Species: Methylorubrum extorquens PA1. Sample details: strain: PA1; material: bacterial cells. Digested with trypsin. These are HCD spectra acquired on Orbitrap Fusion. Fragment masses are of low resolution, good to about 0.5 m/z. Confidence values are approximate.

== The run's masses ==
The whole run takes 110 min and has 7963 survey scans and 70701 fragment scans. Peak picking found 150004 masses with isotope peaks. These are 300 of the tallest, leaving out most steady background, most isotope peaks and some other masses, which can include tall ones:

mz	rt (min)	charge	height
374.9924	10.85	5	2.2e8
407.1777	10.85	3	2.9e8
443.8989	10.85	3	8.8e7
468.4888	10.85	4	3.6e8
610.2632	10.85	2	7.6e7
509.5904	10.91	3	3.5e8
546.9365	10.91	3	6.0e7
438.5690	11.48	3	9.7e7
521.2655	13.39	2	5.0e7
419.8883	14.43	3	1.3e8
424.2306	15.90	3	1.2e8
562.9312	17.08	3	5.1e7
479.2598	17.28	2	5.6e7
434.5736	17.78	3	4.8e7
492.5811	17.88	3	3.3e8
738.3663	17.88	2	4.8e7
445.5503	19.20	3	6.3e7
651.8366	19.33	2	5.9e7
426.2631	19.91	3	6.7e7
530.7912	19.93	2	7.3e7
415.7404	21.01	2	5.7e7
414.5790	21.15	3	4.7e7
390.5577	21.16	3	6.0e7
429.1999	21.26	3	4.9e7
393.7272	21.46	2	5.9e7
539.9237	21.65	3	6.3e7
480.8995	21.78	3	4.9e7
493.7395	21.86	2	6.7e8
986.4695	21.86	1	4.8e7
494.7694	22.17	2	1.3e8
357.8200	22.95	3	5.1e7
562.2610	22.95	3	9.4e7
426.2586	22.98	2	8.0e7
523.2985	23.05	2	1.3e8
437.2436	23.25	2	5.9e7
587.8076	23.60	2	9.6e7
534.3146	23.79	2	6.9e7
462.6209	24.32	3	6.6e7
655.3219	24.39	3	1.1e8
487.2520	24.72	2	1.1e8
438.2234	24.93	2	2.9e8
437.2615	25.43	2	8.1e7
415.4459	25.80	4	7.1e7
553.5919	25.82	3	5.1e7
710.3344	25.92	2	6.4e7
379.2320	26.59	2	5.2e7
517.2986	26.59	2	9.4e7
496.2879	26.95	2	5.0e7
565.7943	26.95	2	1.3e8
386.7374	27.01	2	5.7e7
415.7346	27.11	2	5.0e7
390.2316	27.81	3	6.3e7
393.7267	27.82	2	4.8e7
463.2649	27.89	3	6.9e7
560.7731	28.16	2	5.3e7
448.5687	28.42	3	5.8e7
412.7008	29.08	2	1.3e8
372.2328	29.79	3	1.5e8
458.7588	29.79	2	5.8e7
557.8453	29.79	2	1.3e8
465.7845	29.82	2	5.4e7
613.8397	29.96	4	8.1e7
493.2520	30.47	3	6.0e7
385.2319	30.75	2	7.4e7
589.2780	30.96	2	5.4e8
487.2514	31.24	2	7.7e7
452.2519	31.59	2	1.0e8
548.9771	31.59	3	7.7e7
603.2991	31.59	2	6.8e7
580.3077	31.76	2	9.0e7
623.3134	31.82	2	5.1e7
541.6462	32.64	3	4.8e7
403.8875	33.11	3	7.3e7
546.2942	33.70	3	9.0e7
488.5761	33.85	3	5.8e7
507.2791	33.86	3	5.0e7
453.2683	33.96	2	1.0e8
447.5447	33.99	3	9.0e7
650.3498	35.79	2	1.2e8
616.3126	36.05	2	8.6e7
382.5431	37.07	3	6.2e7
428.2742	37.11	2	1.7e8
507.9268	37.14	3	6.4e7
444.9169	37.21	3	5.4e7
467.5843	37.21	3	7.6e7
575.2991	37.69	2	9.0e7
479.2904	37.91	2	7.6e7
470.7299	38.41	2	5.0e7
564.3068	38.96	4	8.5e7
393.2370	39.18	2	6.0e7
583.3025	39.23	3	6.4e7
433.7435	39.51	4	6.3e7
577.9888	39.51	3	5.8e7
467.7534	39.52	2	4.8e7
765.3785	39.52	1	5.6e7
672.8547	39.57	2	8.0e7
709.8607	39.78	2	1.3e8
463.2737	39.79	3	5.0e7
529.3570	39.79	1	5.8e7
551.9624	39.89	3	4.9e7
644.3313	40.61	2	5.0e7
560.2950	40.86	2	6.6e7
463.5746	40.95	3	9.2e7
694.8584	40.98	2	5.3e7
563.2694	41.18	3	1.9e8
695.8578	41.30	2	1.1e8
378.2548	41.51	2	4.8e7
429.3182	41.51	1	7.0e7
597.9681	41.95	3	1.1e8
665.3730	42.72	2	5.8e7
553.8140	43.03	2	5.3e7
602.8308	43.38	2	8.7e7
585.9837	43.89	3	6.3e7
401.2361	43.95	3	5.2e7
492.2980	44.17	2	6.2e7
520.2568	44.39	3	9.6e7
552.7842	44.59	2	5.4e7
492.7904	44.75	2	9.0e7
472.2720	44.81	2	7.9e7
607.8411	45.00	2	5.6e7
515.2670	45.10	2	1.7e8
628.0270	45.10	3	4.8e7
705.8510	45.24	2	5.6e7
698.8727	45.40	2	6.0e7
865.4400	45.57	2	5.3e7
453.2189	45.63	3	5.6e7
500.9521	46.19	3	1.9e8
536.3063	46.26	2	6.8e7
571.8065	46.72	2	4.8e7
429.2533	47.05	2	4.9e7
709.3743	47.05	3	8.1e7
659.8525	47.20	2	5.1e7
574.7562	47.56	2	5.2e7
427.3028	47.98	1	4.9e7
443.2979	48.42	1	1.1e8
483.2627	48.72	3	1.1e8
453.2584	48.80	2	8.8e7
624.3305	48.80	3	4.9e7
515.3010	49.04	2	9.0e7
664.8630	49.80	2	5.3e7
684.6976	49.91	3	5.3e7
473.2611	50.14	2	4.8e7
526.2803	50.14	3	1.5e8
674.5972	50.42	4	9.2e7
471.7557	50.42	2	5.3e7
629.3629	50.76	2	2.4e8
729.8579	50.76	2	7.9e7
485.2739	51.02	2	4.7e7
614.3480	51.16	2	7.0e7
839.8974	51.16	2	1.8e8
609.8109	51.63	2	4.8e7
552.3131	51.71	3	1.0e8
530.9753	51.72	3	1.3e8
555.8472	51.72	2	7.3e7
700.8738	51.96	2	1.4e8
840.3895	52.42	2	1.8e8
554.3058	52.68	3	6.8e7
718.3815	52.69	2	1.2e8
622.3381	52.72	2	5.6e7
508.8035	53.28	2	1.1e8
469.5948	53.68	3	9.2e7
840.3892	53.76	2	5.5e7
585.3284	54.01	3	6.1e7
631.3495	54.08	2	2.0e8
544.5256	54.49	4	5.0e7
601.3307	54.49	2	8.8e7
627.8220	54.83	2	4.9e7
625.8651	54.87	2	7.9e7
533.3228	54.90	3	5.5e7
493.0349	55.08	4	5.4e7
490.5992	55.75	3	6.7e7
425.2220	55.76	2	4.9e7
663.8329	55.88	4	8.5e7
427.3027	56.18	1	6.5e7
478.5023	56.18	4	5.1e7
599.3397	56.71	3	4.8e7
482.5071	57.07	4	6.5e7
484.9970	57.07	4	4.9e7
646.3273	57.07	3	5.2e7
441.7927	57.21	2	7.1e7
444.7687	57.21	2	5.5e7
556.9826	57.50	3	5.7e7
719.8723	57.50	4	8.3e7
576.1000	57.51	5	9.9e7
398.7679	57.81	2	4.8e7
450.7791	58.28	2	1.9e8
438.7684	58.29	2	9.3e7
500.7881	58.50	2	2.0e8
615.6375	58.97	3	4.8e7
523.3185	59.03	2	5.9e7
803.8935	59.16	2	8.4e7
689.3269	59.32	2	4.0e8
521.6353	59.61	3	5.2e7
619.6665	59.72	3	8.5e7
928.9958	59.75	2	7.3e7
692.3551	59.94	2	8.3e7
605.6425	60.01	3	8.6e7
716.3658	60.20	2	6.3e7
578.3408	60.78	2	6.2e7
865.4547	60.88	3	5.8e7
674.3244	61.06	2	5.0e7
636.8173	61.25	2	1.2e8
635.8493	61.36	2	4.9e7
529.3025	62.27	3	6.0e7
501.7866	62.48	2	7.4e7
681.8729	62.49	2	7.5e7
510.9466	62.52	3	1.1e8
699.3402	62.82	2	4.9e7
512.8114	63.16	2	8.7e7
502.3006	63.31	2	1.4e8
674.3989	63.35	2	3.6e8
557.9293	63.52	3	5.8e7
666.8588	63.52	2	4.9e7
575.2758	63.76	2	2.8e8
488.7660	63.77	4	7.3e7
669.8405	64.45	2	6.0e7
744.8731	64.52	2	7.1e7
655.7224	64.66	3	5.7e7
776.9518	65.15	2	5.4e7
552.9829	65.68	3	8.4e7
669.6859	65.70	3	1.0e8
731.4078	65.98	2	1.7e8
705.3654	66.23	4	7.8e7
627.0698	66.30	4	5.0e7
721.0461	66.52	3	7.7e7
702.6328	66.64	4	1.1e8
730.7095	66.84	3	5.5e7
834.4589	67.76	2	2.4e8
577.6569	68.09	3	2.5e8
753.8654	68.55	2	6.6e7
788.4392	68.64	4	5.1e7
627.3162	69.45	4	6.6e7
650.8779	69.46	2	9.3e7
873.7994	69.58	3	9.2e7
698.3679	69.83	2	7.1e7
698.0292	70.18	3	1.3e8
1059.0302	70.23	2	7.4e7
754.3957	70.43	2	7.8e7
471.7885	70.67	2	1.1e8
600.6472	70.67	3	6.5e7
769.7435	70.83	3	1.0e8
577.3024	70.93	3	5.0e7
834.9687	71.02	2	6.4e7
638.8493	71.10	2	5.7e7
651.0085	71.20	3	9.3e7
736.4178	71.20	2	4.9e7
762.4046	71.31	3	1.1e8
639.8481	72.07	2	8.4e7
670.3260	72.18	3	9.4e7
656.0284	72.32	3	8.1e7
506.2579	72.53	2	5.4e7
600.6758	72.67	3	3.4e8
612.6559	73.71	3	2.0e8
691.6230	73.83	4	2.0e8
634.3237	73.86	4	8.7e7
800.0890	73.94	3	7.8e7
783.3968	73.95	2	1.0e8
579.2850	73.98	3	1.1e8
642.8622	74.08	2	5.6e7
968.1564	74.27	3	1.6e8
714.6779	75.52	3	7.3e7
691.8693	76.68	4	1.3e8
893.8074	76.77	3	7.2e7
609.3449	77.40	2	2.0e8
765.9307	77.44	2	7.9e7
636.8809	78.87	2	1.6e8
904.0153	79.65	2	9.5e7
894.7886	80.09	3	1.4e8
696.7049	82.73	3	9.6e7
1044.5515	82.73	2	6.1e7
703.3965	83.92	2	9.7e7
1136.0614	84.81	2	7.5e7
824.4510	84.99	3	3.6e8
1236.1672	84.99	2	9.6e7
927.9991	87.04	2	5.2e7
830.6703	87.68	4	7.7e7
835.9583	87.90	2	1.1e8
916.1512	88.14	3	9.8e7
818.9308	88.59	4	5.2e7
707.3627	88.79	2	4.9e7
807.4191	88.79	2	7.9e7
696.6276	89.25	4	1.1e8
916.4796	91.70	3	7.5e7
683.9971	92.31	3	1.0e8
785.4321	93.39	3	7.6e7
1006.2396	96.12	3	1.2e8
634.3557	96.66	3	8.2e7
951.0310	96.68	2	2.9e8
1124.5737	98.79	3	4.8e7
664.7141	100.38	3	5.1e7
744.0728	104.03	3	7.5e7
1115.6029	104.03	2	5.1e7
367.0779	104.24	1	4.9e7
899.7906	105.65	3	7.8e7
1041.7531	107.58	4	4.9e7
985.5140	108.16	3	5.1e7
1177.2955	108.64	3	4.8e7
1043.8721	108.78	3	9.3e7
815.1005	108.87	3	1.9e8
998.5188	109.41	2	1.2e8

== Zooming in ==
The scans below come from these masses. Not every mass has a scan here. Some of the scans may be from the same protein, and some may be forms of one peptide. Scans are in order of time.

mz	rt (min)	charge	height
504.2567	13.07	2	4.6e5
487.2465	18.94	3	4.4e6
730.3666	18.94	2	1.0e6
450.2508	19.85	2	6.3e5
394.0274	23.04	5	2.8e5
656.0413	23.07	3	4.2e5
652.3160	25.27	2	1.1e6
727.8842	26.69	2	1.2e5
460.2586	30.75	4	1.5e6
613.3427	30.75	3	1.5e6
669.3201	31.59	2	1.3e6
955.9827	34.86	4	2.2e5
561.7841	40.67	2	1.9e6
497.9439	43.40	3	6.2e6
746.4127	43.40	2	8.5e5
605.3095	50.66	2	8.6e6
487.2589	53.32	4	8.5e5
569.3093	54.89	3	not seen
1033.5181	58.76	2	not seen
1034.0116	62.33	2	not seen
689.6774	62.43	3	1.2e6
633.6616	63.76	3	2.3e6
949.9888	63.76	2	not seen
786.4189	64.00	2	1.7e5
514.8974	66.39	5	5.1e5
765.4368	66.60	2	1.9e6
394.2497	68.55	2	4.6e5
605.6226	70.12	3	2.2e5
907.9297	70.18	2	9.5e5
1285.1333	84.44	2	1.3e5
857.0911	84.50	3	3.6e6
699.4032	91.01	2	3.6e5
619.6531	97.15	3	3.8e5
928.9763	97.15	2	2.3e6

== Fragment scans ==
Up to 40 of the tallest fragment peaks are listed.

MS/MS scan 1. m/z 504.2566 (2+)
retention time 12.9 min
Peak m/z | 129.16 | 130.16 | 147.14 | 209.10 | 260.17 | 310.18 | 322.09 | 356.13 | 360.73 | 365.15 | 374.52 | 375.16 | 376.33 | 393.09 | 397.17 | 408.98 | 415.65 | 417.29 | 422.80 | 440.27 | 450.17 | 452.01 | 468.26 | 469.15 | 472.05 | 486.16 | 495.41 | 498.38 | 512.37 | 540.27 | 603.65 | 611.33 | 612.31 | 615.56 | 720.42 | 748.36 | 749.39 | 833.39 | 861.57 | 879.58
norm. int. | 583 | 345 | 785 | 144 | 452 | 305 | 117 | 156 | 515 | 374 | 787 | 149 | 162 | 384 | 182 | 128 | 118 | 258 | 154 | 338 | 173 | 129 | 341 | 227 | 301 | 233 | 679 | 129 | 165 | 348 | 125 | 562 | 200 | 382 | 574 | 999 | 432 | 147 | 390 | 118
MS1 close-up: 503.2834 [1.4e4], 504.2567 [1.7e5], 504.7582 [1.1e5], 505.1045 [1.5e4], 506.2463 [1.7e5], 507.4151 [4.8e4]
Peak assignments: -
Best hit: unidentified

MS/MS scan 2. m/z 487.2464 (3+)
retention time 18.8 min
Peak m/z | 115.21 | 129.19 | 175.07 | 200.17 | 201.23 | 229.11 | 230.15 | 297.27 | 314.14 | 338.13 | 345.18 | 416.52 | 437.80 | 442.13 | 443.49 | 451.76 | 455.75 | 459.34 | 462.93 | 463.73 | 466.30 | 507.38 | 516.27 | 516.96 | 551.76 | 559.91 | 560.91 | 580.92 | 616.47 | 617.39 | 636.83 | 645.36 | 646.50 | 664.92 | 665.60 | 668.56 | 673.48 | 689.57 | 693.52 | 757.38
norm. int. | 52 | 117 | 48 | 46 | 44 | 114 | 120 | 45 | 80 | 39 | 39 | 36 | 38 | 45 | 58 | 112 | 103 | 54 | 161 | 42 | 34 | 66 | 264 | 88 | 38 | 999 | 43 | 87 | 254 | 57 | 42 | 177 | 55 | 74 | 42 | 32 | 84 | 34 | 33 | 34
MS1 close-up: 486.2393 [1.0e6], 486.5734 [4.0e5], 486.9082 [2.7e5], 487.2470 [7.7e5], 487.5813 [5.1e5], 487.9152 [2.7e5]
Peak assignments: [(175.07, "y1"), (459.34, "y3"), (230.15, "y3(2+)"), (451.76, "y7(2+)"), (516.27, "y8(2+)"), (559.91, "y9(2+)"), (616.47, "y10(2+)"), (673.48, "y11(2+)"), (229.11, "b3")]
Best hit: GGNISEQVTDQRR [99%]
From: RND efflux transporter, MFP subunit (TK0001_0802, A0A1P8QN76, Methylorubrum extorquens)

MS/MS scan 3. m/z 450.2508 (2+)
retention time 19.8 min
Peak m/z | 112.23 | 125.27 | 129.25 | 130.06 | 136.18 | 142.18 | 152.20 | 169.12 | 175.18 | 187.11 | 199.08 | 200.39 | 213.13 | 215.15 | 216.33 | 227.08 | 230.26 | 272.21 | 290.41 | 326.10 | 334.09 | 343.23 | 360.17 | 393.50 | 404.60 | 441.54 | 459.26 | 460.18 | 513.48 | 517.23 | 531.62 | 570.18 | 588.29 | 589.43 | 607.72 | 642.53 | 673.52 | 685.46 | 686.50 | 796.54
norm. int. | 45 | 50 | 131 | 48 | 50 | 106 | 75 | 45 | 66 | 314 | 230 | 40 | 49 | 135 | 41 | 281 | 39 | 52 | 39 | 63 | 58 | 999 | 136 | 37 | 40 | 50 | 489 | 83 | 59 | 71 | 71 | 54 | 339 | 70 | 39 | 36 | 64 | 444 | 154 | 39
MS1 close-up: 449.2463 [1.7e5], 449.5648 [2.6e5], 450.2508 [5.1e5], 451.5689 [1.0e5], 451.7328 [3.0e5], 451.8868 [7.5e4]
Peak assignments: [(175.18, "y1"), (360.17, "y3"), (459.26, "y4"), (230.26, "y4(2+)"), (588.29, "y5"), (685.46, "y6"), (343.23, "y6(2+)"), (215.15, "b2"), (187.11, "a2"), (460.18, "y4+i"), (589.43, "y5+i"), (686.50, "y6+i")]
Best hit: LTPEVQGR [99%]
From: Tetratricopeptide repeat protein (KEC54_15415, A0AAX3W939, Methylorubrum extorquens)

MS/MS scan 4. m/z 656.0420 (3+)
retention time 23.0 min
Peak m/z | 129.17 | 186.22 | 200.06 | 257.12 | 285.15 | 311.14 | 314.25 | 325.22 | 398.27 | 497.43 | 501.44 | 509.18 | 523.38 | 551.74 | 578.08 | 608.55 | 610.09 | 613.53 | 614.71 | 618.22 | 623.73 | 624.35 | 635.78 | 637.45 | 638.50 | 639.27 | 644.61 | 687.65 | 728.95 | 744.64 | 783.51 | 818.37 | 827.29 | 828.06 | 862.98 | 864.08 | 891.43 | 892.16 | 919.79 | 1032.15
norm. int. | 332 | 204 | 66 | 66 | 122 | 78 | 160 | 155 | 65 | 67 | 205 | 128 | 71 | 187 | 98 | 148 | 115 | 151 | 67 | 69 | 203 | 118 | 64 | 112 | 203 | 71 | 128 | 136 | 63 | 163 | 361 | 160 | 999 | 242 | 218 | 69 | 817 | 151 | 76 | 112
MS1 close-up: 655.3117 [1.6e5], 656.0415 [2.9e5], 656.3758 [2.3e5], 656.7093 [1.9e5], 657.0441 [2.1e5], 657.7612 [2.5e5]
Peak assignments: [(501.44, "y4"), (608.55, "y11(2+)"), (728.95, "y13(2+)"), (827.29, "y15(2+)"), (551.74, "y15(3+)"), (862.98, "y16(2+)"), (891.43, "y17(2+)"), (637.45, "y18(3+)"), (186.22, "b2"), (314.25, "b4"), (638.50, "b7"), (129.17, "y1-H2O"), (285.15, "y2-H2O")]
Best hit: GKGAPVQIALSGEEKPTRK [90%]
From: RND efflux transporter, MFP subunit (TK0001_0802, A0A1P8QN76, Methylorubrum extorquens)

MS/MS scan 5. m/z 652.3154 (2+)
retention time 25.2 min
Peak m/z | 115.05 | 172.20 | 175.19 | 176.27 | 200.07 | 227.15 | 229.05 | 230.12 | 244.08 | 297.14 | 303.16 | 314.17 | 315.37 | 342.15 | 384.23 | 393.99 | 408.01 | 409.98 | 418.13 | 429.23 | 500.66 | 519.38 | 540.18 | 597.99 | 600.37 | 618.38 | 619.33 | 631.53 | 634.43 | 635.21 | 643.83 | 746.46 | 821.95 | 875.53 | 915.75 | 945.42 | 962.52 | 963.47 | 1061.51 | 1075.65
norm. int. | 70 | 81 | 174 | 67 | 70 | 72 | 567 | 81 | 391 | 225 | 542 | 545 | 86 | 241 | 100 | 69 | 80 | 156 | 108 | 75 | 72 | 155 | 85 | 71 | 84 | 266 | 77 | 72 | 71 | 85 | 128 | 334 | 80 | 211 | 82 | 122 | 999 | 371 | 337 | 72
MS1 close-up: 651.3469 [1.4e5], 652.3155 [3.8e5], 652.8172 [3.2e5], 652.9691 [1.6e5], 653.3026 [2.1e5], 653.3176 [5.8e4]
Against scan 2, the neutral mass is about 156.10 Da lighter. Shared peaks include scan 2's b3 and y1. Moved by the same mass: scan 2's y3 to 303.16 (y2 here).
Peak assignments: [(175.19, "y1"), (303.16, "y2"), (418.13, "y3"), (519.38, "y4"), (618.38, "y5"), (746.46, "y6"), (875.53, "y7"), (962.52, "y8"), (1075.65, "y9"), (115.05, "b2"), (229.05, "b3"), (342.15, "b4"), (429.23, "b5"), (600.37, "y5-H2O"), (945.42, "y8-NH3"), (540.18, "b6-H2O"), (314.17, "a4"), (619.33, "y5+i"), (963.47, "y8+i")]
Best hit: GGNISEQVTDQR [99%]
From: RND efflux transporter, MFP subunit (TK0001_0802, A0A1P8QN76, Methylorubrum extorquens)

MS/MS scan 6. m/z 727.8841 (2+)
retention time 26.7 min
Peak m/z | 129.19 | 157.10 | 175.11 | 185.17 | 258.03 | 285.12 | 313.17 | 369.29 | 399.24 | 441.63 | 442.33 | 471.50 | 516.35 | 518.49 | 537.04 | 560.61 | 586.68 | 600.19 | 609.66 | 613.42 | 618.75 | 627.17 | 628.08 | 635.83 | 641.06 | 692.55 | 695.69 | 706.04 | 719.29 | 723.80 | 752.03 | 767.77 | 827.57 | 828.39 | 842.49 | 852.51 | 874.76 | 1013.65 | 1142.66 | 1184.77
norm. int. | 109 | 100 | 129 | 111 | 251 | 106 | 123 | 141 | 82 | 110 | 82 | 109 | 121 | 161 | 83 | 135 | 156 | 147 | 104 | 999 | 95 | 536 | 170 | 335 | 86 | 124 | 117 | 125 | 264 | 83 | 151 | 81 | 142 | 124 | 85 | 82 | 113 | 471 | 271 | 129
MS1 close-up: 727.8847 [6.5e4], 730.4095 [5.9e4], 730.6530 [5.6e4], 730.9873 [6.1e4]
Peak assignments: [(175.11, "y1"), (516.35, "y5"), (613.42, "y6"), (827.57, "y8"), (1013.65, "y10"), (1142.66, "y11"), (635.83, "y12(2+)"), (692.55, "y13(2+)"), (185.17, "b2"), (313.17, "b3"), (442.33, "b4"), (842.49, "b8"), (641.06, "b13(2+)"), (399.24, "y4-H2O"), (627.17, "y12-H2O(2+)"), (157.10, "y1-H2O or a2"), (285.12, "a3 or y2-H2O")]
Best hit: ALQEGEVDPVGGKR [99%]
From: DNA-binding transcriptional regulator NtrC (TK0001_3040, A0A2N9AQS1, Methylorubrum extorquens)

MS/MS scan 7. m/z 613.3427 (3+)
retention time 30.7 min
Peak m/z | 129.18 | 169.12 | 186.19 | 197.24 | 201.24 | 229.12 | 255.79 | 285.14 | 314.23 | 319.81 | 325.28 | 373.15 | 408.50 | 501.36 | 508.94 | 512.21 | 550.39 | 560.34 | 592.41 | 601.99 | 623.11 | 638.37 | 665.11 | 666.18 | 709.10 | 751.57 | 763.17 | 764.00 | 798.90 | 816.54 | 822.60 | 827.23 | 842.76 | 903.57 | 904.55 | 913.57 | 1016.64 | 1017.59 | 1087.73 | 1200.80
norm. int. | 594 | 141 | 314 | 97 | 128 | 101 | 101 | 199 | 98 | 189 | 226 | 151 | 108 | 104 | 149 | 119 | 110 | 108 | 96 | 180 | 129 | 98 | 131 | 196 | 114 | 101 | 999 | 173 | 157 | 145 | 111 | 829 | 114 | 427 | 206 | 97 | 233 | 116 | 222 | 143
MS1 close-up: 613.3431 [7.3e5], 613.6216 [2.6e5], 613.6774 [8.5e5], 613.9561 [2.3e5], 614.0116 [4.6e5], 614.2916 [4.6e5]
Against scan 4, this peptide measures about 128.10 Da lighter. Shared peaks include that scan's b2, b4 and b7. Shifted by that mass, divided by the ion's charge: scan 4's y13(2+) to 665.11 (y12(2+) here), y15(2+) to 763.17 (y14(2+) here), y16(2+) to 798.90 (y15(2+) here), y17(2+) to 827.23 (y16(2+) here).
Peak assignments: [(501.36, "y4"), (816.54, "y7"), (903.57, "y8"), (1016.64, "y9"), (508.94, "y9(2+)"), (1087.73, "y10"), (1200.80, "y11"), (665.11, "y12(2+)"), (763.17, "y14(2+)"), (798.90, "y15(2+)"), (827.23, "y16(2+)"), (186.19, "b2"), (314.23, "b4"), (255.79, "b6(2+)"), (638.37, "b7"), (319.81, "b7(2+)"), (751.57, "b8"), (822.60, "b9"), (512.21, "b11(2+)"), (169.12, "b2-NH3"), (904.55, "y8+i"), (1017.59, "y9+i")]
Best hit: GKGAPVQIALSGEEKPTR [99%]
From: RND efflux transporter, MFP subunit (TK0001_0802, A0A1P8QN76, Methylorubrum extorquens)

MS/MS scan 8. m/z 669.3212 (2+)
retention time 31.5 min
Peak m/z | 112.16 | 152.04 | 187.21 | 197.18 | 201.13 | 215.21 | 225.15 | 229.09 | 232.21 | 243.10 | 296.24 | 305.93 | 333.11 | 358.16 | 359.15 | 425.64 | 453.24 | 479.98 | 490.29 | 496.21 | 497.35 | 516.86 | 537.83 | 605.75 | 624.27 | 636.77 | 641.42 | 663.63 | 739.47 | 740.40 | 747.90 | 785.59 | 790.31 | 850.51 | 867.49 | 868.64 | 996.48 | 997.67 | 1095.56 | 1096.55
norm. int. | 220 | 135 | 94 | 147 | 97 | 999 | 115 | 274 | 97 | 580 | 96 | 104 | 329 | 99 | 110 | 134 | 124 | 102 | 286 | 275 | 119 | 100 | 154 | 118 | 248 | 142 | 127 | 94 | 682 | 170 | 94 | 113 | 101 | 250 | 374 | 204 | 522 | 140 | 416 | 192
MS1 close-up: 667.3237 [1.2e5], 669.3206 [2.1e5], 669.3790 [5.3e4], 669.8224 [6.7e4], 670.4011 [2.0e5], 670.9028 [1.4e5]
Peak assignments: [(232.21, "y2"), (333.11, "y3"), (496.21, "y4"), (624.27, "y5"), (739.47, "y6"), (867.49, "y7"), (996.48, "y8"), (1095.56, "y9"), (243.10, "b2"), (225.15, "b2-H2O"), (453.24, "b4-H2O"), (215.21, "a2"), (497.35, "y4+i"), (740.40, "y6+i"), (868.64, "y7+i"), (997.67, "y8+i"), (1096.55, "y9+i")]
Best hit: EIVEQDQYTGR [99%]
From: RND efflux transporter, MFP subunit (TK0001_0802, A0A1P8QN76, Methylorubrum extorquens)

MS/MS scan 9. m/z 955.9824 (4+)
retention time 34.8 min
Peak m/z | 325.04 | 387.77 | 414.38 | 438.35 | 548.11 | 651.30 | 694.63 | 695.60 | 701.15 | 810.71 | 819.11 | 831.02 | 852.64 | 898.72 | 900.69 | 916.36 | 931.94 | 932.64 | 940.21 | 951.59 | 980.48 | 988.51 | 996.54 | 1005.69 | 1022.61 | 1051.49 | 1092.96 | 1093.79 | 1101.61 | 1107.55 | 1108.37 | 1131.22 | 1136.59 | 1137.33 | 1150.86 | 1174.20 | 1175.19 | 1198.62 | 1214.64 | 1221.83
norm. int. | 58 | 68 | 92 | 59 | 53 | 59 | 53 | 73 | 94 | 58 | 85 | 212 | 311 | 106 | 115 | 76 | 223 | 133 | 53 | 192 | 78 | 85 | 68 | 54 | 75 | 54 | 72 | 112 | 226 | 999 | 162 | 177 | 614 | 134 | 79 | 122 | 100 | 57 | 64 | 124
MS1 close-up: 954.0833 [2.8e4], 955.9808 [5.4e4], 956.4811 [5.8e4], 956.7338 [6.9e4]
Peak assignments: -
Best hit: not identified

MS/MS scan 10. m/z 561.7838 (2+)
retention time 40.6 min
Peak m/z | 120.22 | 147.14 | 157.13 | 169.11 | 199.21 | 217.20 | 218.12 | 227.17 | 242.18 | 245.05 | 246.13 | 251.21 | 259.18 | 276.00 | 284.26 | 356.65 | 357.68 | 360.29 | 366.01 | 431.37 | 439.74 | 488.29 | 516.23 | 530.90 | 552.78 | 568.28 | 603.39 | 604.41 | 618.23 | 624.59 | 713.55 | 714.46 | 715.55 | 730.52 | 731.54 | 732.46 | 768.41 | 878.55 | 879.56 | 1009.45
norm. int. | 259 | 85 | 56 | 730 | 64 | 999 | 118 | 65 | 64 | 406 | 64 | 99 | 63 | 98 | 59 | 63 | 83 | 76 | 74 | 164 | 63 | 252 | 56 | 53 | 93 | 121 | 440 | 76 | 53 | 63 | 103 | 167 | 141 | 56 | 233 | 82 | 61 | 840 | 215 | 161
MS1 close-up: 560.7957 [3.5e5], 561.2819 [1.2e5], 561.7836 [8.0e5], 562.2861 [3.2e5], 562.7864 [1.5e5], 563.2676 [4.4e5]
Peak assignments: [(147.14, "y1"), (360.29, "y3"), (431.37, "y4"), (488.29, "y5"), (603.39, "y6"), (731.54, "y7"), (878.55, "y8"), (439.74, "y8(2+)"), (1009.45, "y9"), (713.55, "y7-H2O"), (714.46, "y7-NH3"), (227.17, "b2-H2O"), (618.23, "b5-NH3"), (217.20, "a2"), (245.05, "b2 or y5(2+)"), (552.78, "precursor-H2O(2+)"), (120.22, "imm. F"), (604.41, "y6+i"), (732.46, "y7+i"), (879.56, "y8+i")]
Best hit: IMFQDGANVK [99%]
From: RND efflux transporter, MFP subunit (TK0001_0802, A0A1P8QN76, Methylorubrum extorquens)

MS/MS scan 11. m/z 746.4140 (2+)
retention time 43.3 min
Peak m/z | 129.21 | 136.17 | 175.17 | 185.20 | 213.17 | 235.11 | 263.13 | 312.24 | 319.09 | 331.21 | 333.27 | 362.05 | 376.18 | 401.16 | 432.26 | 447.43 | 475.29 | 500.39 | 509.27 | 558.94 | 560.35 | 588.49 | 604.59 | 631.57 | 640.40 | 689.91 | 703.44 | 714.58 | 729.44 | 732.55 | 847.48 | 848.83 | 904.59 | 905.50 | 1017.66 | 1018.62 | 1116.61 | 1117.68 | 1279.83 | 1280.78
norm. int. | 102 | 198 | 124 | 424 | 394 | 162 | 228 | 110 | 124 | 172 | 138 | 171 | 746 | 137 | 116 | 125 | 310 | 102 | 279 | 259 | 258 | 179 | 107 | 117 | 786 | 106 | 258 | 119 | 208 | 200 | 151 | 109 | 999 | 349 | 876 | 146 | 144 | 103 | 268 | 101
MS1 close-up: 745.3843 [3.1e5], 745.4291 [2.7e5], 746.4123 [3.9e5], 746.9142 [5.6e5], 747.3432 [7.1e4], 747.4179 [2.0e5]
Peak assignments: [(175.17, "y1"), (333.27, "y3"), (432.26, "y4"), (560.35, "y5"), (732.55, "y7"), (847.48, "y8"), (904.59, "y9"), (1017.66, "y10"), (509.27, "y10(2+)"), (1116.61, "y11"), (558.94, "y11(2+)"), (1279.83, "y12"), (640.40, "y12(2+)"), (689.91, "y13(2+)"), (213.17, "b2"), (376.18, "b3"), (475.29, "b4"), (588.49, "b5"), (500.39, "y10-H2O(2+)"), (631.57, "y12-H2O(2+)"), (185.20, "a2"), (447.43, "a4"), (136.17, "imm. Y"), (905.50, "y9+i"), (1018.62, "y10+i"), (1117.68, "y11+i"), (1280.78, "y12+i")]
Best hit: IVYVLGDGDKVSAR [99%]
From: RND efflux transporter, MFP subunit (TK0001_0802, A0A1P8QN76, Methylorubrum extorquens)

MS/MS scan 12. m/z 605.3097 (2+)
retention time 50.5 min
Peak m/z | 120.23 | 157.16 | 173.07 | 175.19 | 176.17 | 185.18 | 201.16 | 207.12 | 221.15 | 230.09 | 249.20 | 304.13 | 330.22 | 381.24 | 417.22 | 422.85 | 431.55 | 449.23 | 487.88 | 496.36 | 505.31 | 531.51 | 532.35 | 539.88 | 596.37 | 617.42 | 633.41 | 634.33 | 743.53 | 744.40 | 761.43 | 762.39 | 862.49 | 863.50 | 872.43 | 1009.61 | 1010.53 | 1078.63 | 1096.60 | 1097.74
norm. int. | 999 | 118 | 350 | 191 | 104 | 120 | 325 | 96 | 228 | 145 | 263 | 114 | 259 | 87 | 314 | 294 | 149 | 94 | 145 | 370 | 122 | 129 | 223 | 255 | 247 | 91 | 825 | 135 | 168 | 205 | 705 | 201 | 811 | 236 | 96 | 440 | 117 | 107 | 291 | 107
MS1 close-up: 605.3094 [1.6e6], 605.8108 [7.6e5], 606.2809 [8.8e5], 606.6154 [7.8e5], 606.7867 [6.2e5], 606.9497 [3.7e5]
Peak assignments: [(175.19, "y1"), (304.13, "y2"), (417.22, "y3"), (532.35, "y4"), (633.41, "y5"), (761.43, "y6"), (381.24, "y6(2+)"), (862.49, "y7"), (1009.61, "y8"), (505.31, "y8(2+)"), (1096.60, "y9"), (201.16, "b2"), (449.23, "b4"), (157.16, "y1-H2O"), (743.53, "y6-H2O"), (744.40, "y6-NH3"), (422.85, "y7-H2O(2+)"), (496.36, "y8-H2O(2+)"), (1078.63, "y9-H2O"), (539.88, "y9-H2O(2+)"), (330.22, "b3-H2O"), (173.07, "a2"), (596.37, "precursor-H2O(2+)"), (120.23, "imm. F"), (634.33, "y5+i"), (762.39, "y6+i"), (863.50, "y7+i"), (1010.53, "y8+i"), (1097.74, "y9+i")]
Best hit: LSFTQTDLER [99%]
From: RND efflux transporter, MFP subunit (TK0001_0802, A0A1P8QN76, Methylorubrum extorquens)

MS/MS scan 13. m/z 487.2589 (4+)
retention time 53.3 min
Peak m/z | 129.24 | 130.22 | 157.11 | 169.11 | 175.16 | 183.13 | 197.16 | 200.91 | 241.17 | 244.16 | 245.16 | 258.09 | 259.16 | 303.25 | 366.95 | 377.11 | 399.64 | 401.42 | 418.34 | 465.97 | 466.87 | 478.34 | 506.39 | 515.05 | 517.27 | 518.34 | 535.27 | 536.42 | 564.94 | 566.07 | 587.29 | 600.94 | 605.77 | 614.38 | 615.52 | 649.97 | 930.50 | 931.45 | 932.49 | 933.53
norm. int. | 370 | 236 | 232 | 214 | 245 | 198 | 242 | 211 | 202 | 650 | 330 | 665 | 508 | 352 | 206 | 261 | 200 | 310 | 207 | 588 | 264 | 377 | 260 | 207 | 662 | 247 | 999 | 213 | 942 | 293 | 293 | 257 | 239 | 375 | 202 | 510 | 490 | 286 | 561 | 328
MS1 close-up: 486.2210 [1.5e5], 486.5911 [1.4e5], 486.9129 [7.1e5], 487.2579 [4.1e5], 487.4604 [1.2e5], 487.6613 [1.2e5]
Peak assignments: [(175.16, "y1"), (478.34, "y4"), (535.27, "y5"), (932.49, "b9"), (614.38, "b12(2+)"), (649.97, "b13(2+)"), (157.11, "y1-H2O"), (506.39, "b10-H2O(2+)"), (377.11, "y3 or b11(3+)"), (536.42, "y5+i"), (933.53, "b9+i")]
Best hit: EVMHGGAHLPVVAIGTAMR [99%]
From: KpsF/GutQ family protein (BK022_27585, A0A1S1NF75, Methylorubrum extorquens)

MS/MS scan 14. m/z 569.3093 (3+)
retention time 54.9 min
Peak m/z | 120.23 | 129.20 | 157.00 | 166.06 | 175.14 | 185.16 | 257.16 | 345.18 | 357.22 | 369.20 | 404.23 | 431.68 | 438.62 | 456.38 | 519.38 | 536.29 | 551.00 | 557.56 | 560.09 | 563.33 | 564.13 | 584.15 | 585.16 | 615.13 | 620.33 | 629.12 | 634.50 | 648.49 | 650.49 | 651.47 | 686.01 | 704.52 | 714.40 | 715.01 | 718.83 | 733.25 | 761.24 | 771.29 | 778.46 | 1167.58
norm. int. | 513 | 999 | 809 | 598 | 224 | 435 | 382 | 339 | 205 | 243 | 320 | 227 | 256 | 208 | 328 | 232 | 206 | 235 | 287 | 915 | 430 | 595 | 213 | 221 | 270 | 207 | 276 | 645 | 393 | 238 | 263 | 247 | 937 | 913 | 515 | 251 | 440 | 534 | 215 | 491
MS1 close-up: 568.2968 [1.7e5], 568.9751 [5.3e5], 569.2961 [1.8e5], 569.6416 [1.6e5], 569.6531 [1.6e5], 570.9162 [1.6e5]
Peak assignments: -
Best hit: no confident match

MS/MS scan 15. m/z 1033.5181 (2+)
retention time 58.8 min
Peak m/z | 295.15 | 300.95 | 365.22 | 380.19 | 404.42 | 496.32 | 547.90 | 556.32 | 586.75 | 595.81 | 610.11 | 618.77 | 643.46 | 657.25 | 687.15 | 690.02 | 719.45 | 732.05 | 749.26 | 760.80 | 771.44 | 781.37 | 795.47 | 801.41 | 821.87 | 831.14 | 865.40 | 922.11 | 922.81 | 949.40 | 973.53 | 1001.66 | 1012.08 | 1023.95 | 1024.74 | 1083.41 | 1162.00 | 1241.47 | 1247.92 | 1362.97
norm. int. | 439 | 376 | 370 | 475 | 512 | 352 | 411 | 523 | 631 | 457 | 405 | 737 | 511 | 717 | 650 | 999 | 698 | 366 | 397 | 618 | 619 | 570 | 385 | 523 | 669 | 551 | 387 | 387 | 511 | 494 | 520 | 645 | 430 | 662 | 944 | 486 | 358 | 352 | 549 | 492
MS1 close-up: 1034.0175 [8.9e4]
Peak assignments: [(556.32, "y5"), (643.46, "y6"), (771.44, "y7"), (1247.92, "y11"), (1362.97, "y12"), (801.41, "b7-H2O"), (949.40, "b8-NH3"), (1024.74, "precursor-H2O(2+)")]
Best hit: NAQLNYDFTEVKSPINGR [90%]
From: RND efflux transporter, MFP subunit (TK0001_0802, A0A1P8QN76, Methylorubrum extorquens)

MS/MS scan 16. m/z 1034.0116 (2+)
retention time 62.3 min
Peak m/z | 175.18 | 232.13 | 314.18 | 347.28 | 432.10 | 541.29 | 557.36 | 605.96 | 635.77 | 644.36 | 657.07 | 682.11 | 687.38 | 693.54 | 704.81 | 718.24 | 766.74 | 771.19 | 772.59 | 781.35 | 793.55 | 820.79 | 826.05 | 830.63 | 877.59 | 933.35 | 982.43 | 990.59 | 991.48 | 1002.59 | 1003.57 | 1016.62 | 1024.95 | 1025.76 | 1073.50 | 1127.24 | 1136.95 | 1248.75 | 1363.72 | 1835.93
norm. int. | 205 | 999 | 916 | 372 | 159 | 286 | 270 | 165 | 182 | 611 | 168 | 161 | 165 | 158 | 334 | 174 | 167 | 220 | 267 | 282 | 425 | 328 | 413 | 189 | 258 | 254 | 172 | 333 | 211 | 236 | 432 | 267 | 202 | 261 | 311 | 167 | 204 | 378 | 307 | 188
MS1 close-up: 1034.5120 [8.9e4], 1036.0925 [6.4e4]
Peak assignments: [(175.18, "y1"), (232.13, "y2"), (347.28, "y3"), (557.36, "y5"), (644.36, "y6"), (772.59, "y7"), (1248.75, "y11"), (1363.72, "y12"), (820.79, "y14(2+)"), (877.59, "y15(2+)"), (314.18, "b3"), (541.29, "b5"), (1835.93, "b16"), (687.38, "b6-NH3"), (1024.95, "precursor-H2O(2+)")]
Best hit: NAQLNYDFTEVKSPIN(deam)GR [99%]
From: RND efflux transporter, MFP subunit (TK0001_0802, A0A1P8QN76, Methylorubrum extorquens)

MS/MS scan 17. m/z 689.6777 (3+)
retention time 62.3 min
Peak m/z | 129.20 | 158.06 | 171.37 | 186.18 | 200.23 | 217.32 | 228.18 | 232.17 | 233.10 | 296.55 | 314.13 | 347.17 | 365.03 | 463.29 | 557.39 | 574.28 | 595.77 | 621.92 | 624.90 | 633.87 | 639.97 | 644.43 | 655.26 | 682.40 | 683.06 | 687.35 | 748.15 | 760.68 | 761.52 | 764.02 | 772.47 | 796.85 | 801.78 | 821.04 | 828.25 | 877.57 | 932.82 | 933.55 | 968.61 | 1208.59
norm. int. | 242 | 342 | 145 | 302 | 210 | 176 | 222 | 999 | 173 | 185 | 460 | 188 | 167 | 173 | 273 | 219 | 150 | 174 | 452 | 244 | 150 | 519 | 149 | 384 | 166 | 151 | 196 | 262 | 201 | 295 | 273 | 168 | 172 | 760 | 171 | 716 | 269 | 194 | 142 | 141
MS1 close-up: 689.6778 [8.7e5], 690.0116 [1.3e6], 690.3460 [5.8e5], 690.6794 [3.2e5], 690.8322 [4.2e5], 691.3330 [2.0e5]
Same neutral mass as scan 16, in a different charge state and at about the same time. Recurring here: scan 16's b3, y2, y3, y5, y6, y7, y14(2+) and y15(2+).
Peak assignments: [(232.17, "y2"), (347.17, "y3"), (557.39, "y5"), (644.43, "y6"), (772.47, "y7"), (624.90, "y11(2+)"), (682.40, "y12(2+)"), (764.02, "y13(2+)"), (821.04, "y14(2+)"), (877.57, "y15(2+)"), (186.18, "b2"), (314.13, "b3"), (687.35, "b6-NH3"), (158.06, "a2")]
Best hit: NAQLNYDFTEVKSPIN(deam)GR [98%]
From: RND efflux transporter, MFP subunit (TK0001_0802, A0A1P8QN76, Methylorubrum extorquens)

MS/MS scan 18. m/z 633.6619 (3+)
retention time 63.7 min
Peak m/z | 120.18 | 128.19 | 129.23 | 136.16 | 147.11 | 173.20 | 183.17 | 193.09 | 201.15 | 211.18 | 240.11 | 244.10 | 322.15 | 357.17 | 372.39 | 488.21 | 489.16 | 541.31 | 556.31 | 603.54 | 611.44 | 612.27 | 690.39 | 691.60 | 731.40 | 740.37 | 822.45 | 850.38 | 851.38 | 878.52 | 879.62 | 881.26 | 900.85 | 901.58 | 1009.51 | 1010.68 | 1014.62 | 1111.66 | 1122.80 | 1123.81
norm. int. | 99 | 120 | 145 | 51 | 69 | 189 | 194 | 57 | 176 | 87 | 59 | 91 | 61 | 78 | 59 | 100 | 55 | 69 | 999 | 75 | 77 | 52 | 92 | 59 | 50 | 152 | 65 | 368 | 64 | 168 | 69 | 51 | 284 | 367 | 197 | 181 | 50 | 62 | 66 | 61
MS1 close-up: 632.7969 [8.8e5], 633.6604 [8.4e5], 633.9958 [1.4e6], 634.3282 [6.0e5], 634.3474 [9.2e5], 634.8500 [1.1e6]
Relative to scan 10, the neutral mass is about 776.41 Da heavier. Recurring here: scan 10's y1, y5, y6, y7, y8 and y9.
Peak assignments: [(147.11, "y1"), (488.21, "y5"), (603.54, "y6"), (731.40, "y7"), (878.52, "y8"), (1009.51, "y9"), (1122.80, "y10"), (740.37, "y13(2+)"), (850.38, "y15(2+)"), (900.85, "y16(2+)"), (201.15, "b2"), (211.18, "b4(2+)"), (129.23, "y1-H2O"), (183.17, "b2-H2O"), (240.11, "b3-H2O"), (173.20, "a2"), (120.18, "imm. F"), (136.16, "imm. Y"), (879.62, "y8+i")]
Best hit: VTGYLDKIMFQDGANVK [99%]
From: RND efflux transporter, MFP subunit (TK0001_0802, A0A1P8QN76, Methylorubrum extorquens)

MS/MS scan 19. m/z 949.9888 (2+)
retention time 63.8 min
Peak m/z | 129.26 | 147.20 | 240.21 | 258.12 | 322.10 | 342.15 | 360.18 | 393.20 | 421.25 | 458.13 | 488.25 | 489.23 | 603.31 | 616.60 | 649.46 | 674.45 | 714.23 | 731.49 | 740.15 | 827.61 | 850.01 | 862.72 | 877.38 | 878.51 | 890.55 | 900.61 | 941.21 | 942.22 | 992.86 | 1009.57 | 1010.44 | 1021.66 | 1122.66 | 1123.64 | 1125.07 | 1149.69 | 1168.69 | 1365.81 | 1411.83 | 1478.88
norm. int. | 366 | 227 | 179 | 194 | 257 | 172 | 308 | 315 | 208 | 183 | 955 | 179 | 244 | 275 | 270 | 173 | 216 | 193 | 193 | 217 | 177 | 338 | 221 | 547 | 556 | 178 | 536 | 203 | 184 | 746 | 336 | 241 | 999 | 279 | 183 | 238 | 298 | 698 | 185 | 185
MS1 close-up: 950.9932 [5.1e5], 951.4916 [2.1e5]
The same neutral mass as scan 18, at another charge and at about the same time. The peaks in common include scan 18's y6, y7, y8, y9, y10, y13(2+), y15(2+) and y16(2+).
Peak assignments: [(147.20, "y1"), (360.18, "y3"), (488.25, "y5"), (603.31, "y6"), (731.49, "y7"), (878.51, "y8"), (1009.57, "y9"), (1122.66, "y10"), (1365.81, "y12"), (1478.88, "y13"), (740.15, "y13(2+)"), (850.01, "y15(2+)"), (900.61, "y16(2+)"), (258.12, "b3"), (421.25, "b4"), (649.46, "b6"), (890.55, "b8"), (1021.66, "b9"), (1168.69, "b10"), (1411.83, "b12"), (827.61, "b15(2+)"), (129.26, "y1-H2O"), (674.45, "y12-H2O(2+)"), (240.21, "b3-H2O"), (393.20, "a4"), (941.21, "precursor-H2O(2+)"), (489.23, "y5+i"), (1010.44, "y9+i"), (1123.64, "y10+i")]
Best hit: VTGYLDKIMFQDGANVK [99%]
From: RND efflux transporter, MFP subunit (TK0001_0802, A0A1P8QN76, Methylorubrum extorquens)

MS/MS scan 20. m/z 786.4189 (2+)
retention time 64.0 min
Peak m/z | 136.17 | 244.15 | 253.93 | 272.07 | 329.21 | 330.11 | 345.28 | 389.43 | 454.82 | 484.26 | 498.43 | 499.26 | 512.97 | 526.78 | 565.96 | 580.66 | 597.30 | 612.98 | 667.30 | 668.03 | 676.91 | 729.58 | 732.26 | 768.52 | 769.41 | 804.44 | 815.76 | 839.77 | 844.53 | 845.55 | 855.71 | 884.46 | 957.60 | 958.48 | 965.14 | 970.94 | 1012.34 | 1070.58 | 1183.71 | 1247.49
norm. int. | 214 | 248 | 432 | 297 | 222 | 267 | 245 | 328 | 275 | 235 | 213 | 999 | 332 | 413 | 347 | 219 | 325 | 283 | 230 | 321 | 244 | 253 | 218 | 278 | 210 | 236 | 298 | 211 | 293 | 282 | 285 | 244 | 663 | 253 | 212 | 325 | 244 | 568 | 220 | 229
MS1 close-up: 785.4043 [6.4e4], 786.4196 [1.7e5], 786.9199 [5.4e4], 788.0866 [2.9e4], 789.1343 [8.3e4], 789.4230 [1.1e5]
Peak assignments: [(499.26, "y4"), (729.58, "y6"), (844.53, "y7"), (957.60, "y8"), (1070.58, "y9"), (1183.71, "y10"), (389.43, "b4"), (272.07, "b3-H2O"), (484.26, "b5-H2O"), (597.30, "b6-H2O or y5-NH3"), (958.48, "y8+i")]
Best hit: STTVLIIDDDPVQR [99%]
From: DNA-binding transcriptional regulator NtrC (TK0001_3040, A0A2N9AQS1, Methylorubrum extorquens)

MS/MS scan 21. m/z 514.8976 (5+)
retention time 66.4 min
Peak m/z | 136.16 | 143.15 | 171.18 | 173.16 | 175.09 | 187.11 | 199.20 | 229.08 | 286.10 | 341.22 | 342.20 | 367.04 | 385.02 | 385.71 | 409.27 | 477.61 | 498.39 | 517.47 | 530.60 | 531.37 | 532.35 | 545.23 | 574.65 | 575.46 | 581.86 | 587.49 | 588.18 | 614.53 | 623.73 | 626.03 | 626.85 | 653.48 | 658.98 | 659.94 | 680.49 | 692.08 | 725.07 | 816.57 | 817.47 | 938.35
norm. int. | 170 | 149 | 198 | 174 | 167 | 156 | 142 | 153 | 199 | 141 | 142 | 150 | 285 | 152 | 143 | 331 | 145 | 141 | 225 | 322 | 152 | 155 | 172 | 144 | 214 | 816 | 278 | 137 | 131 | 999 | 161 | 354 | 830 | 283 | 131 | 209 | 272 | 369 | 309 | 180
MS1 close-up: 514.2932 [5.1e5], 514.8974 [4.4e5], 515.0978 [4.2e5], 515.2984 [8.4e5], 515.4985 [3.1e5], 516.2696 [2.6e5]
Peak assignments: [(175.09, "y1"), (653.48, "y5"), (477.61, "y7(2+)"), (587.49, "y15(3+)"), (938.35, "y16(2+)"), (658.98, "y17(3+)"), (692.08, "y18(3+)"), (725.07, "y19(3+)"), (286.10, "b3"), (498.39, "b5"), (187.11, "a2"), (816.57, "y6 or y14(2+)"), (136.16, "imm. Y")]
Best hit: ITALVVVDQGRPVGLVHYHDLLR [90%]
From: KpsF/GutQ family protein (BK022_27585, A0A1S1NF75, Methylorubrum extorquens)

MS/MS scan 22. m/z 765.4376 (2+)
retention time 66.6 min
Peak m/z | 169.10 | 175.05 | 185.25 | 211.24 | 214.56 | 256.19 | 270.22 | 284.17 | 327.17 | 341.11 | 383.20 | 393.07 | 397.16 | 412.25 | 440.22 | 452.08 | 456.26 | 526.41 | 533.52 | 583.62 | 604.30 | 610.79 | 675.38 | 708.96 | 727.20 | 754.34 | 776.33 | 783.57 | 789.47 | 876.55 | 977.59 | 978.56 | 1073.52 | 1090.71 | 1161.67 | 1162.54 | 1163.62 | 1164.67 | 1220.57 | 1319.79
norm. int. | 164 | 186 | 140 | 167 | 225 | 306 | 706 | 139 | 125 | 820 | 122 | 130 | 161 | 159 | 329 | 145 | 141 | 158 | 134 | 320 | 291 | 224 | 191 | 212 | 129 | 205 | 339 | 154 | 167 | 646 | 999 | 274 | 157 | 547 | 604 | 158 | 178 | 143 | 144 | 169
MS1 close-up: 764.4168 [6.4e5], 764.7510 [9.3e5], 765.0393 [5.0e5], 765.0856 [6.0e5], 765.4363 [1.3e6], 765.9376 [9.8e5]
Peak assignments: [(175.05, "y1"), (533.52, "y5"), (604.30, "y6"), (675.38, "y7"), (789.47, "y8"), (876.55, "y9"), (977.59, "y10"), (1090.71, "y11"), (1161.67, "y12"), (270.22, "b3"), (440.22, "b5"), (327.17, "y3-H2O"), (1073.52, "y11-NH3"), (412.25, "a5"), (978.56, "y10+i"), (1162.54, "y12+i")]
Best hit: VGLVAITSNAASTLGR [99%]
From: KpsF/GutQ family protein (BK022_27585, A0A1S1NF75, Methylorubrum extorquens)

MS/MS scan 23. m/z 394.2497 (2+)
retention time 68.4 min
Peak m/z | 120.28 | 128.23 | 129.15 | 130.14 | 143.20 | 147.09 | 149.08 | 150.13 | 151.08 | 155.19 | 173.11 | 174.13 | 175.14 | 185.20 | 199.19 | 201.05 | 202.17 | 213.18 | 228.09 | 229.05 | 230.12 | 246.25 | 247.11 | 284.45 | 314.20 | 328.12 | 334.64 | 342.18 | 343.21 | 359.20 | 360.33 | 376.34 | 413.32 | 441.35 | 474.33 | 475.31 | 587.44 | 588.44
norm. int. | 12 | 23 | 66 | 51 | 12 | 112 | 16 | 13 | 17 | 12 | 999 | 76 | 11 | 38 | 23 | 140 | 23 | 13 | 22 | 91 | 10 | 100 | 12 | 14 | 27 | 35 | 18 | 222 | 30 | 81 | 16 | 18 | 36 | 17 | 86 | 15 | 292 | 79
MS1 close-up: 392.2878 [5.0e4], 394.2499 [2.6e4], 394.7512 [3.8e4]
Peak assignments: [(147.09, "y1"), (246.25, "y2"), (359.20, "y3"), (474.33, "y4"), (587.44, "y5"), (201.05, "b2"), (314.20, "b3"), (129.15, "y1-H2O"), (228.09, "y2-H2O"), (173.11, "a2"), (360.33, "y3+i"), (475.31, "y4+i"), (588.44, "y5+i")]
Best hit: SLLDLVK [95%]
From: DNA-binding transcriptional regulator NtrC (TK0001_3040, A0A2N9AQS1, Methylorubrum extorquens)

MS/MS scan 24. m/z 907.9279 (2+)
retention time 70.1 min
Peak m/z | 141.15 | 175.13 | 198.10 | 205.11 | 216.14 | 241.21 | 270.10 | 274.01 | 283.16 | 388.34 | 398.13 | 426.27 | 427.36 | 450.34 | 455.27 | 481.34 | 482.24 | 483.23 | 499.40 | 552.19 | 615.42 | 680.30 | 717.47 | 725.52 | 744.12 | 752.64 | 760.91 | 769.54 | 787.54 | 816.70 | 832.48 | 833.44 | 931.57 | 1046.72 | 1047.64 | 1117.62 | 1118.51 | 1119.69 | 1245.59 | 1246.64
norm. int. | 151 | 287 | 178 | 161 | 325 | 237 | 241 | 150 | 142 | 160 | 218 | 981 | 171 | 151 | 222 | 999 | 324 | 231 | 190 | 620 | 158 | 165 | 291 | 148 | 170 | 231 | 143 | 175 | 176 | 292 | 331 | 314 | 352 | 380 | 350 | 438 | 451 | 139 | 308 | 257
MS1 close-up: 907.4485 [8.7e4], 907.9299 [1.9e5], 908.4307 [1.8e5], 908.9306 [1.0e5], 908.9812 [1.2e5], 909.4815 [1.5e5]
Peak assignments: [(175.13, "y1"), (717.47, "y7"), (832.48, "y8"), (931.57, "y9"), (1046.72, "y10"), (1117.62, "y11"), (1245.59, "y12"), (270.10, "b3"), (398.13, "b4"), (499.40, "b5"), (769.54, "b8"), (481.34, "b5-H2O"), (552.19, "b6-H2O"), (680.30, "b7-H2O"), (482.24, "b5-H2O+i"), (1246.64, "y12+i")]
Best hit: (pyro)-QASQTAQADVDSAEAALR [99%]
From: RND efflux transporter, MFP subunit (TK0001_0802, A0A1P8QN76, Methylorubrum extorquens)

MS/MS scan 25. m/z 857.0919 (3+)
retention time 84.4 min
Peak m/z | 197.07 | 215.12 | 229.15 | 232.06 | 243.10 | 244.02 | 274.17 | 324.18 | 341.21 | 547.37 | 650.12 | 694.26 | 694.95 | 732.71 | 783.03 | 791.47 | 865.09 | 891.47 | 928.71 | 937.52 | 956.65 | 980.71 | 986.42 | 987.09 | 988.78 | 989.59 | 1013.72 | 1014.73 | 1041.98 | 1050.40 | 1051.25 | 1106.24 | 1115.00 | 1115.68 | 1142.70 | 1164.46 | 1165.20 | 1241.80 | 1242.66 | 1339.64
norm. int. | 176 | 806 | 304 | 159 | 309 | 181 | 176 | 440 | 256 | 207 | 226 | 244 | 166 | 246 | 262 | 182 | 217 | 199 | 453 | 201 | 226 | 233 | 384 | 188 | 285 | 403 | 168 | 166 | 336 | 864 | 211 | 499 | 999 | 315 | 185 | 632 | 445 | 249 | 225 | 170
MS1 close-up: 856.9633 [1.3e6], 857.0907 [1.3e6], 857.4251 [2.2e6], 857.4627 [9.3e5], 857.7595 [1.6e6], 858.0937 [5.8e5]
Peak assignments: [(274.17, "y2"), (891.47, "y7"), (732.71, "y12(2+)"), (783.03, "y13(2+)"), (928.71, "y15(2+)"), (986.42, "y16(2+)"), (1050.40, "y17(2+)"), (1115.00, "y18(2+)"), (1164.46, "y19(2+)"), (243.10, "b2"), (791.47, "b13(2+)"), (324.18, "b3-H2O"), (215.12, "a2"), (694.95, "y11-H2O(2+) or y17-NH3(3+)"), (1106.24, "b9 or y18-NH3(2+)")]
Best hit: EIVEQDQYTGRFDPIEFVEVR [99%]
From: RND efflux transporter, MFP subunit (TK0001_0802, A0A1P8QN76, Methylorubrum extorquens)

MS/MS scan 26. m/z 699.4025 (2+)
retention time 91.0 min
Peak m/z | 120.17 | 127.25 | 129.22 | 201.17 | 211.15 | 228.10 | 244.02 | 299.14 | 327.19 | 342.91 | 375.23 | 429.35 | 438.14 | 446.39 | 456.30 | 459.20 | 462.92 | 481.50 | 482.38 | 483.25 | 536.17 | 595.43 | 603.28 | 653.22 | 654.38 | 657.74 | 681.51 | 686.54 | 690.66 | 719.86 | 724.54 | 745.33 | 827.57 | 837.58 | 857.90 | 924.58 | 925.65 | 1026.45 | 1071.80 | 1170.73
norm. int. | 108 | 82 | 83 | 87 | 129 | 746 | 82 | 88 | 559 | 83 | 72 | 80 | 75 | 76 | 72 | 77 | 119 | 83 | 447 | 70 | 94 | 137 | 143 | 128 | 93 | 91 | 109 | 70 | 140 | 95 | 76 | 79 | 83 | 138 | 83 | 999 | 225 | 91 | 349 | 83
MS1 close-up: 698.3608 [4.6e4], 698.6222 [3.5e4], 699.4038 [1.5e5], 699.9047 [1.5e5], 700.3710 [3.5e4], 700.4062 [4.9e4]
Peak assignments: [(482.38, "y4"), (595.43, "y5"), (827.57, "y7"), (924.58, "y8"), (462.92, "y8(2+)"), (1071.80, "y9"), (1170.73, "y10"), (228.10, "b2"), (327.19, "b3"), (211.15, "b2-NH3"), (456.30, "b4-H2O"), (299.14, "a3"), (446.39, "a4"), (690.66, "precursor-H2O(2+)"), (120.17, "imm. F"), (483.25, "y4+i"), (925.65, "y8+i")]
Best hit: LNVFPMTLPPLR [99%]
From: DNA-binding transcriptional regulator NtrC (TK0001_3040, A0A2N9AQS1, Methylorubrum extorquens)

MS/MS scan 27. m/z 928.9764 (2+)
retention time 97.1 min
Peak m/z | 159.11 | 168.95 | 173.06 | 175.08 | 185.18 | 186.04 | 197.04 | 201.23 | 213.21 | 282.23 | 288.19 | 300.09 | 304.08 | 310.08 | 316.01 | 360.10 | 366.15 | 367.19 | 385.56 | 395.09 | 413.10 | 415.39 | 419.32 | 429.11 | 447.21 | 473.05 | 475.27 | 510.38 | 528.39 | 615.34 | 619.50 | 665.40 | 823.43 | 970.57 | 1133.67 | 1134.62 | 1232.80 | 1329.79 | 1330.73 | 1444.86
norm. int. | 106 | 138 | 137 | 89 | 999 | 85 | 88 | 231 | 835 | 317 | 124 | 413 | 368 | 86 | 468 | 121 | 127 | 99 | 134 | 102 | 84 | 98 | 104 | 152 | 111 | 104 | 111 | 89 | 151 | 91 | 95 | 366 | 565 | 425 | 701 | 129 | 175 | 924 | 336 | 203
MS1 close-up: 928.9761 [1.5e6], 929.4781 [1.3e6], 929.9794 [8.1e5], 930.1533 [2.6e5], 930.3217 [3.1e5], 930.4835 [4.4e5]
Peak assignments: [(175.08, "y1"), (304.08, "y2"), (419.32, "y3"), (619.50, "y5"), (823.43, "y7"), (970.57, "y8"), (1133.67, "y9"), (1232.80, "y10"), (1329.79, "y11"), (665.40, "y11(2+)"), (1444.86, "y12"), (213.21, "b2"), (300.09, "b3"), (413.10, "b4"), (528.39, "b5"), (282.23, "b3-H2O"), (510.38, "b5-H2O"), (185.18, "a2"), (385.56, "a4"), (1134.62, "y9+i"), (1330.73, "y11+i")]
Best hit: IVSLDPVYFGFTVDER [99%]
From: RND efflux transporter, MFP subunit (TK0001_0802, A0A1P8QN76, Methylorubrum extorquens)

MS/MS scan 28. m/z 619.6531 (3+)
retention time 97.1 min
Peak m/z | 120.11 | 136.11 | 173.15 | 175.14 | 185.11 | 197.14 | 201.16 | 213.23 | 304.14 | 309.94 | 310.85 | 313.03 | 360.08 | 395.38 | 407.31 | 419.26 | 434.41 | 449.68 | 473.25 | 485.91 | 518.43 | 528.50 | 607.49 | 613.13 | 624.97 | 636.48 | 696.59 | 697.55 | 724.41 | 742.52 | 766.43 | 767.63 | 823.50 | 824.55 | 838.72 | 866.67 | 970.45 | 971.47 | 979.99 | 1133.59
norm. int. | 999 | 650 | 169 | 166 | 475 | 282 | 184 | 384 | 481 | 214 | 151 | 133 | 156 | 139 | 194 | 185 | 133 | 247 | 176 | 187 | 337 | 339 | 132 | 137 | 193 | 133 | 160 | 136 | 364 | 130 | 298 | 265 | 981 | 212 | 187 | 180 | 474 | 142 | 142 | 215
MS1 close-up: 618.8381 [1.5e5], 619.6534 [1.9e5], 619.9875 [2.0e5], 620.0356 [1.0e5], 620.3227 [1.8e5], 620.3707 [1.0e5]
The same neutral mass as scan 27, at another charge and at about the same time. Shared peaks include that scan's b2, b5, y1, y2, y3, y7, y8 and y9.
Peak assignments: [(175.14, "y1"), (304.14, "y2"), (419.26, "y3"), (518.43, "y4"), (766.43, "y6"), (823.50, "y7"), (970.45, "y8"), (485.91, "y8(2+)"), (1133.59, "y9"), (213.23, "b2"), (528.50, "b5"), (724.41, "b7"), (395.38, "b4-H2O"), (607.49, "b6-H2O"), (185.11, "a2"), (120.11, "imm. F"), (136.11, "imm. Y"), (824.55, "y7+i"), (971.47, "y8+i")]
Best hit: IVSLDPVYFGFTVDER [99%]
From: RND efflux transporter, MFP subunit (TK0001_0802, A0A1P8QN76, Methylorubrum extorquens)

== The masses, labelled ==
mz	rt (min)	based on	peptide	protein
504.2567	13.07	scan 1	unassigned	-
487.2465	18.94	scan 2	GGNISEQVTDQRR	RND efflux transporter, MFP subunit (A0A1P8QN76)
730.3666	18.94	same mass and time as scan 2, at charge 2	GGNISEQVTDQRR	RND efflux transporter, MFP subunit (A0A1P8QN76)
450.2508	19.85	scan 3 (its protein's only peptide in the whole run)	LTPEVQGR	Tetratricopeptide repeat protein (A0AAX3W939) (rests on one peptide)
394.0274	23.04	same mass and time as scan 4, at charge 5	GKGAPVQIALSGEEKPTRK	RND efflux transporter, MFP subunit (A0A1P8QN76)
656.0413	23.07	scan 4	GKGAPVQIALSGEEKPTRK	RND efflux transporter, MFP subunit (A0A1P8QN76)
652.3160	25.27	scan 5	GGNISEQVTDQR	RND efflux transporter, MFP subunit (A0A1P8QN76)
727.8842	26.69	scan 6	ALQEGEVDPVGGKR	DNA-binding transcriptional regulator NtrC (A0A2N9AQS1)
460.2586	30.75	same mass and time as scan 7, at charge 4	GKGAPVQIALSGEEKPTR	RND efflux transporter, MFP subunit (A0A1P8QN76)
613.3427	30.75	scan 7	GKGAPVQIALSGEEKPTR	RND efflux transporter, MFP subunit (A0A1P8QN76)
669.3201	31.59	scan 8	EIVEQDQYTGR	RND efflux transporter, MFP subunit (A0A1P8QN76)
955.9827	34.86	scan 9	unassigned	-
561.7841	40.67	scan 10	IMFQDGANVK	RND efflux transporter, MFP subunit (A0A1P8QN76)
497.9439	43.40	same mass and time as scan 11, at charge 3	IVYVLGDGDKVSAR	RND efflux transporter, MFP subunit (A0A1P8QN76)
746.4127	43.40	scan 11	IVYVLGDGDKVSAR	RND efflux transporter, MFP subunit (A0A1P8QN76)
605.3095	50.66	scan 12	LSFTQTDLER	RND efflux transporter, MFP subunit (A0A1P8QN76)
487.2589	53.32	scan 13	EVMHGGAHLPVVAIGTAMR	KpsF/GutQ family protein (A0A1S1NF75)
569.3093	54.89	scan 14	unassigned	-
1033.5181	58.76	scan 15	NAQLNYDFTEVKSPINGR	RND efflux transporter, MFP subunit (A0A1P8QN76)
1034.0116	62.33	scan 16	NAQLNYDFTEVKSPIN(deam)GR	RND efflux transporter, MFP subunit (A0A1P8QN76)
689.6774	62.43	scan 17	NAQLNYDFTEVKSPIN(deam)GR	RND efflux transporter, MFP subunit (A0A1P8QN76)
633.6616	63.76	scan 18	VTGYLDKIMFQDGANVK	RND efflux transporter, MFP subunit (A0A1P8QN76)
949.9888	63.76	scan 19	VTGYLDKIMFQDGANVK	RND efflux transporter, MFP subunit (A0A1P8QN76)
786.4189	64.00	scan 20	STTVLIIDDDPVQR	DNA-binding transcriptional regulator NtrC (A0A2N9AQS1)
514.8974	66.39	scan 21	ITALVVVDQGRPVGLVHYHDLLR	KpsF/GutQ family protein (A0A1S1NF75)
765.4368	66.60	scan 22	VGLVAITSNAASTLGR	KpsF/GutQ family protein (A0A1S1NF75)
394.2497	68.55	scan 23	SLLDLVK	DNA-binding transcriptional regulator NtrC (A0A2N9AQS1)
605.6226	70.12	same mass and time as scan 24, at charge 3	(pyro)-QASQTAQADVDSAEAALR	RND efflux transporter, MFP subunit (A0A1P8QN76)
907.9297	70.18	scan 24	(pyro)-QASQTAQADVDSAEAALR	RND efflux transporter, MFP subunit (A0A1P8QN76)
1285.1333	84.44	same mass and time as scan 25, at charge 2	EIVEQDQYTGRFDPIEFVEVR	RND efflux transporter, MFP subunit (A0A1P8QN76)
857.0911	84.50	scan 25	EIVEQDQYTGRFDPIEFVEVR	RND efflux transporter, MFP subunit (A0A1P8QN76)
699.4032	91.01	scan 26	LNVFPMTLPPLR	DNA-binding transcriptional regulator NtrC (A0A2N9AQS1)
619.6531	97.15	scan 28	IVSLDPVYFGFTVDER	RND efflux transporter, MFP subunit (A0A1P8QN76)
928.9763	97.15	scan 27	IVSLDPVYFGFTVDER	RND efflux transporter, MFP subunit (A0A1P8QN76)

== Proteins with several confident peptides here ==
- Scans 2, 4, 5, 7, 8, 10, 11, 12, 15, 16, 17, 18, 19, 24, 25, 27 and 28: 13 peptides of RND efflux transporter, MFP subunit (TK0001_0802, A0A1P8QN76, Methylorubrum extorquens). These scans cover residues 46-66, 69-85, 116-125, 132-180, 202-217, 236-254 and 318-331 of its 381 residues.
- Scans 6, 20, 23 and 26: 4 peptides of DNA-binding transcriptional regulator NtrC (TK0001_3040, A0A2N9AQS1, Methylorubrum extorquens). These scans cover residues 2-15, 260-273, 288-294 and 306-317 of its 496 residues.
- Scans 13, 21 and 22: 3 peptides of KpsF/GutQ family protein (BK022_27585, A0A1S1NF75, Methylorubrum extorquens). These scans cover residues 137-152, 220-238 and 314-336 of its 340 residues.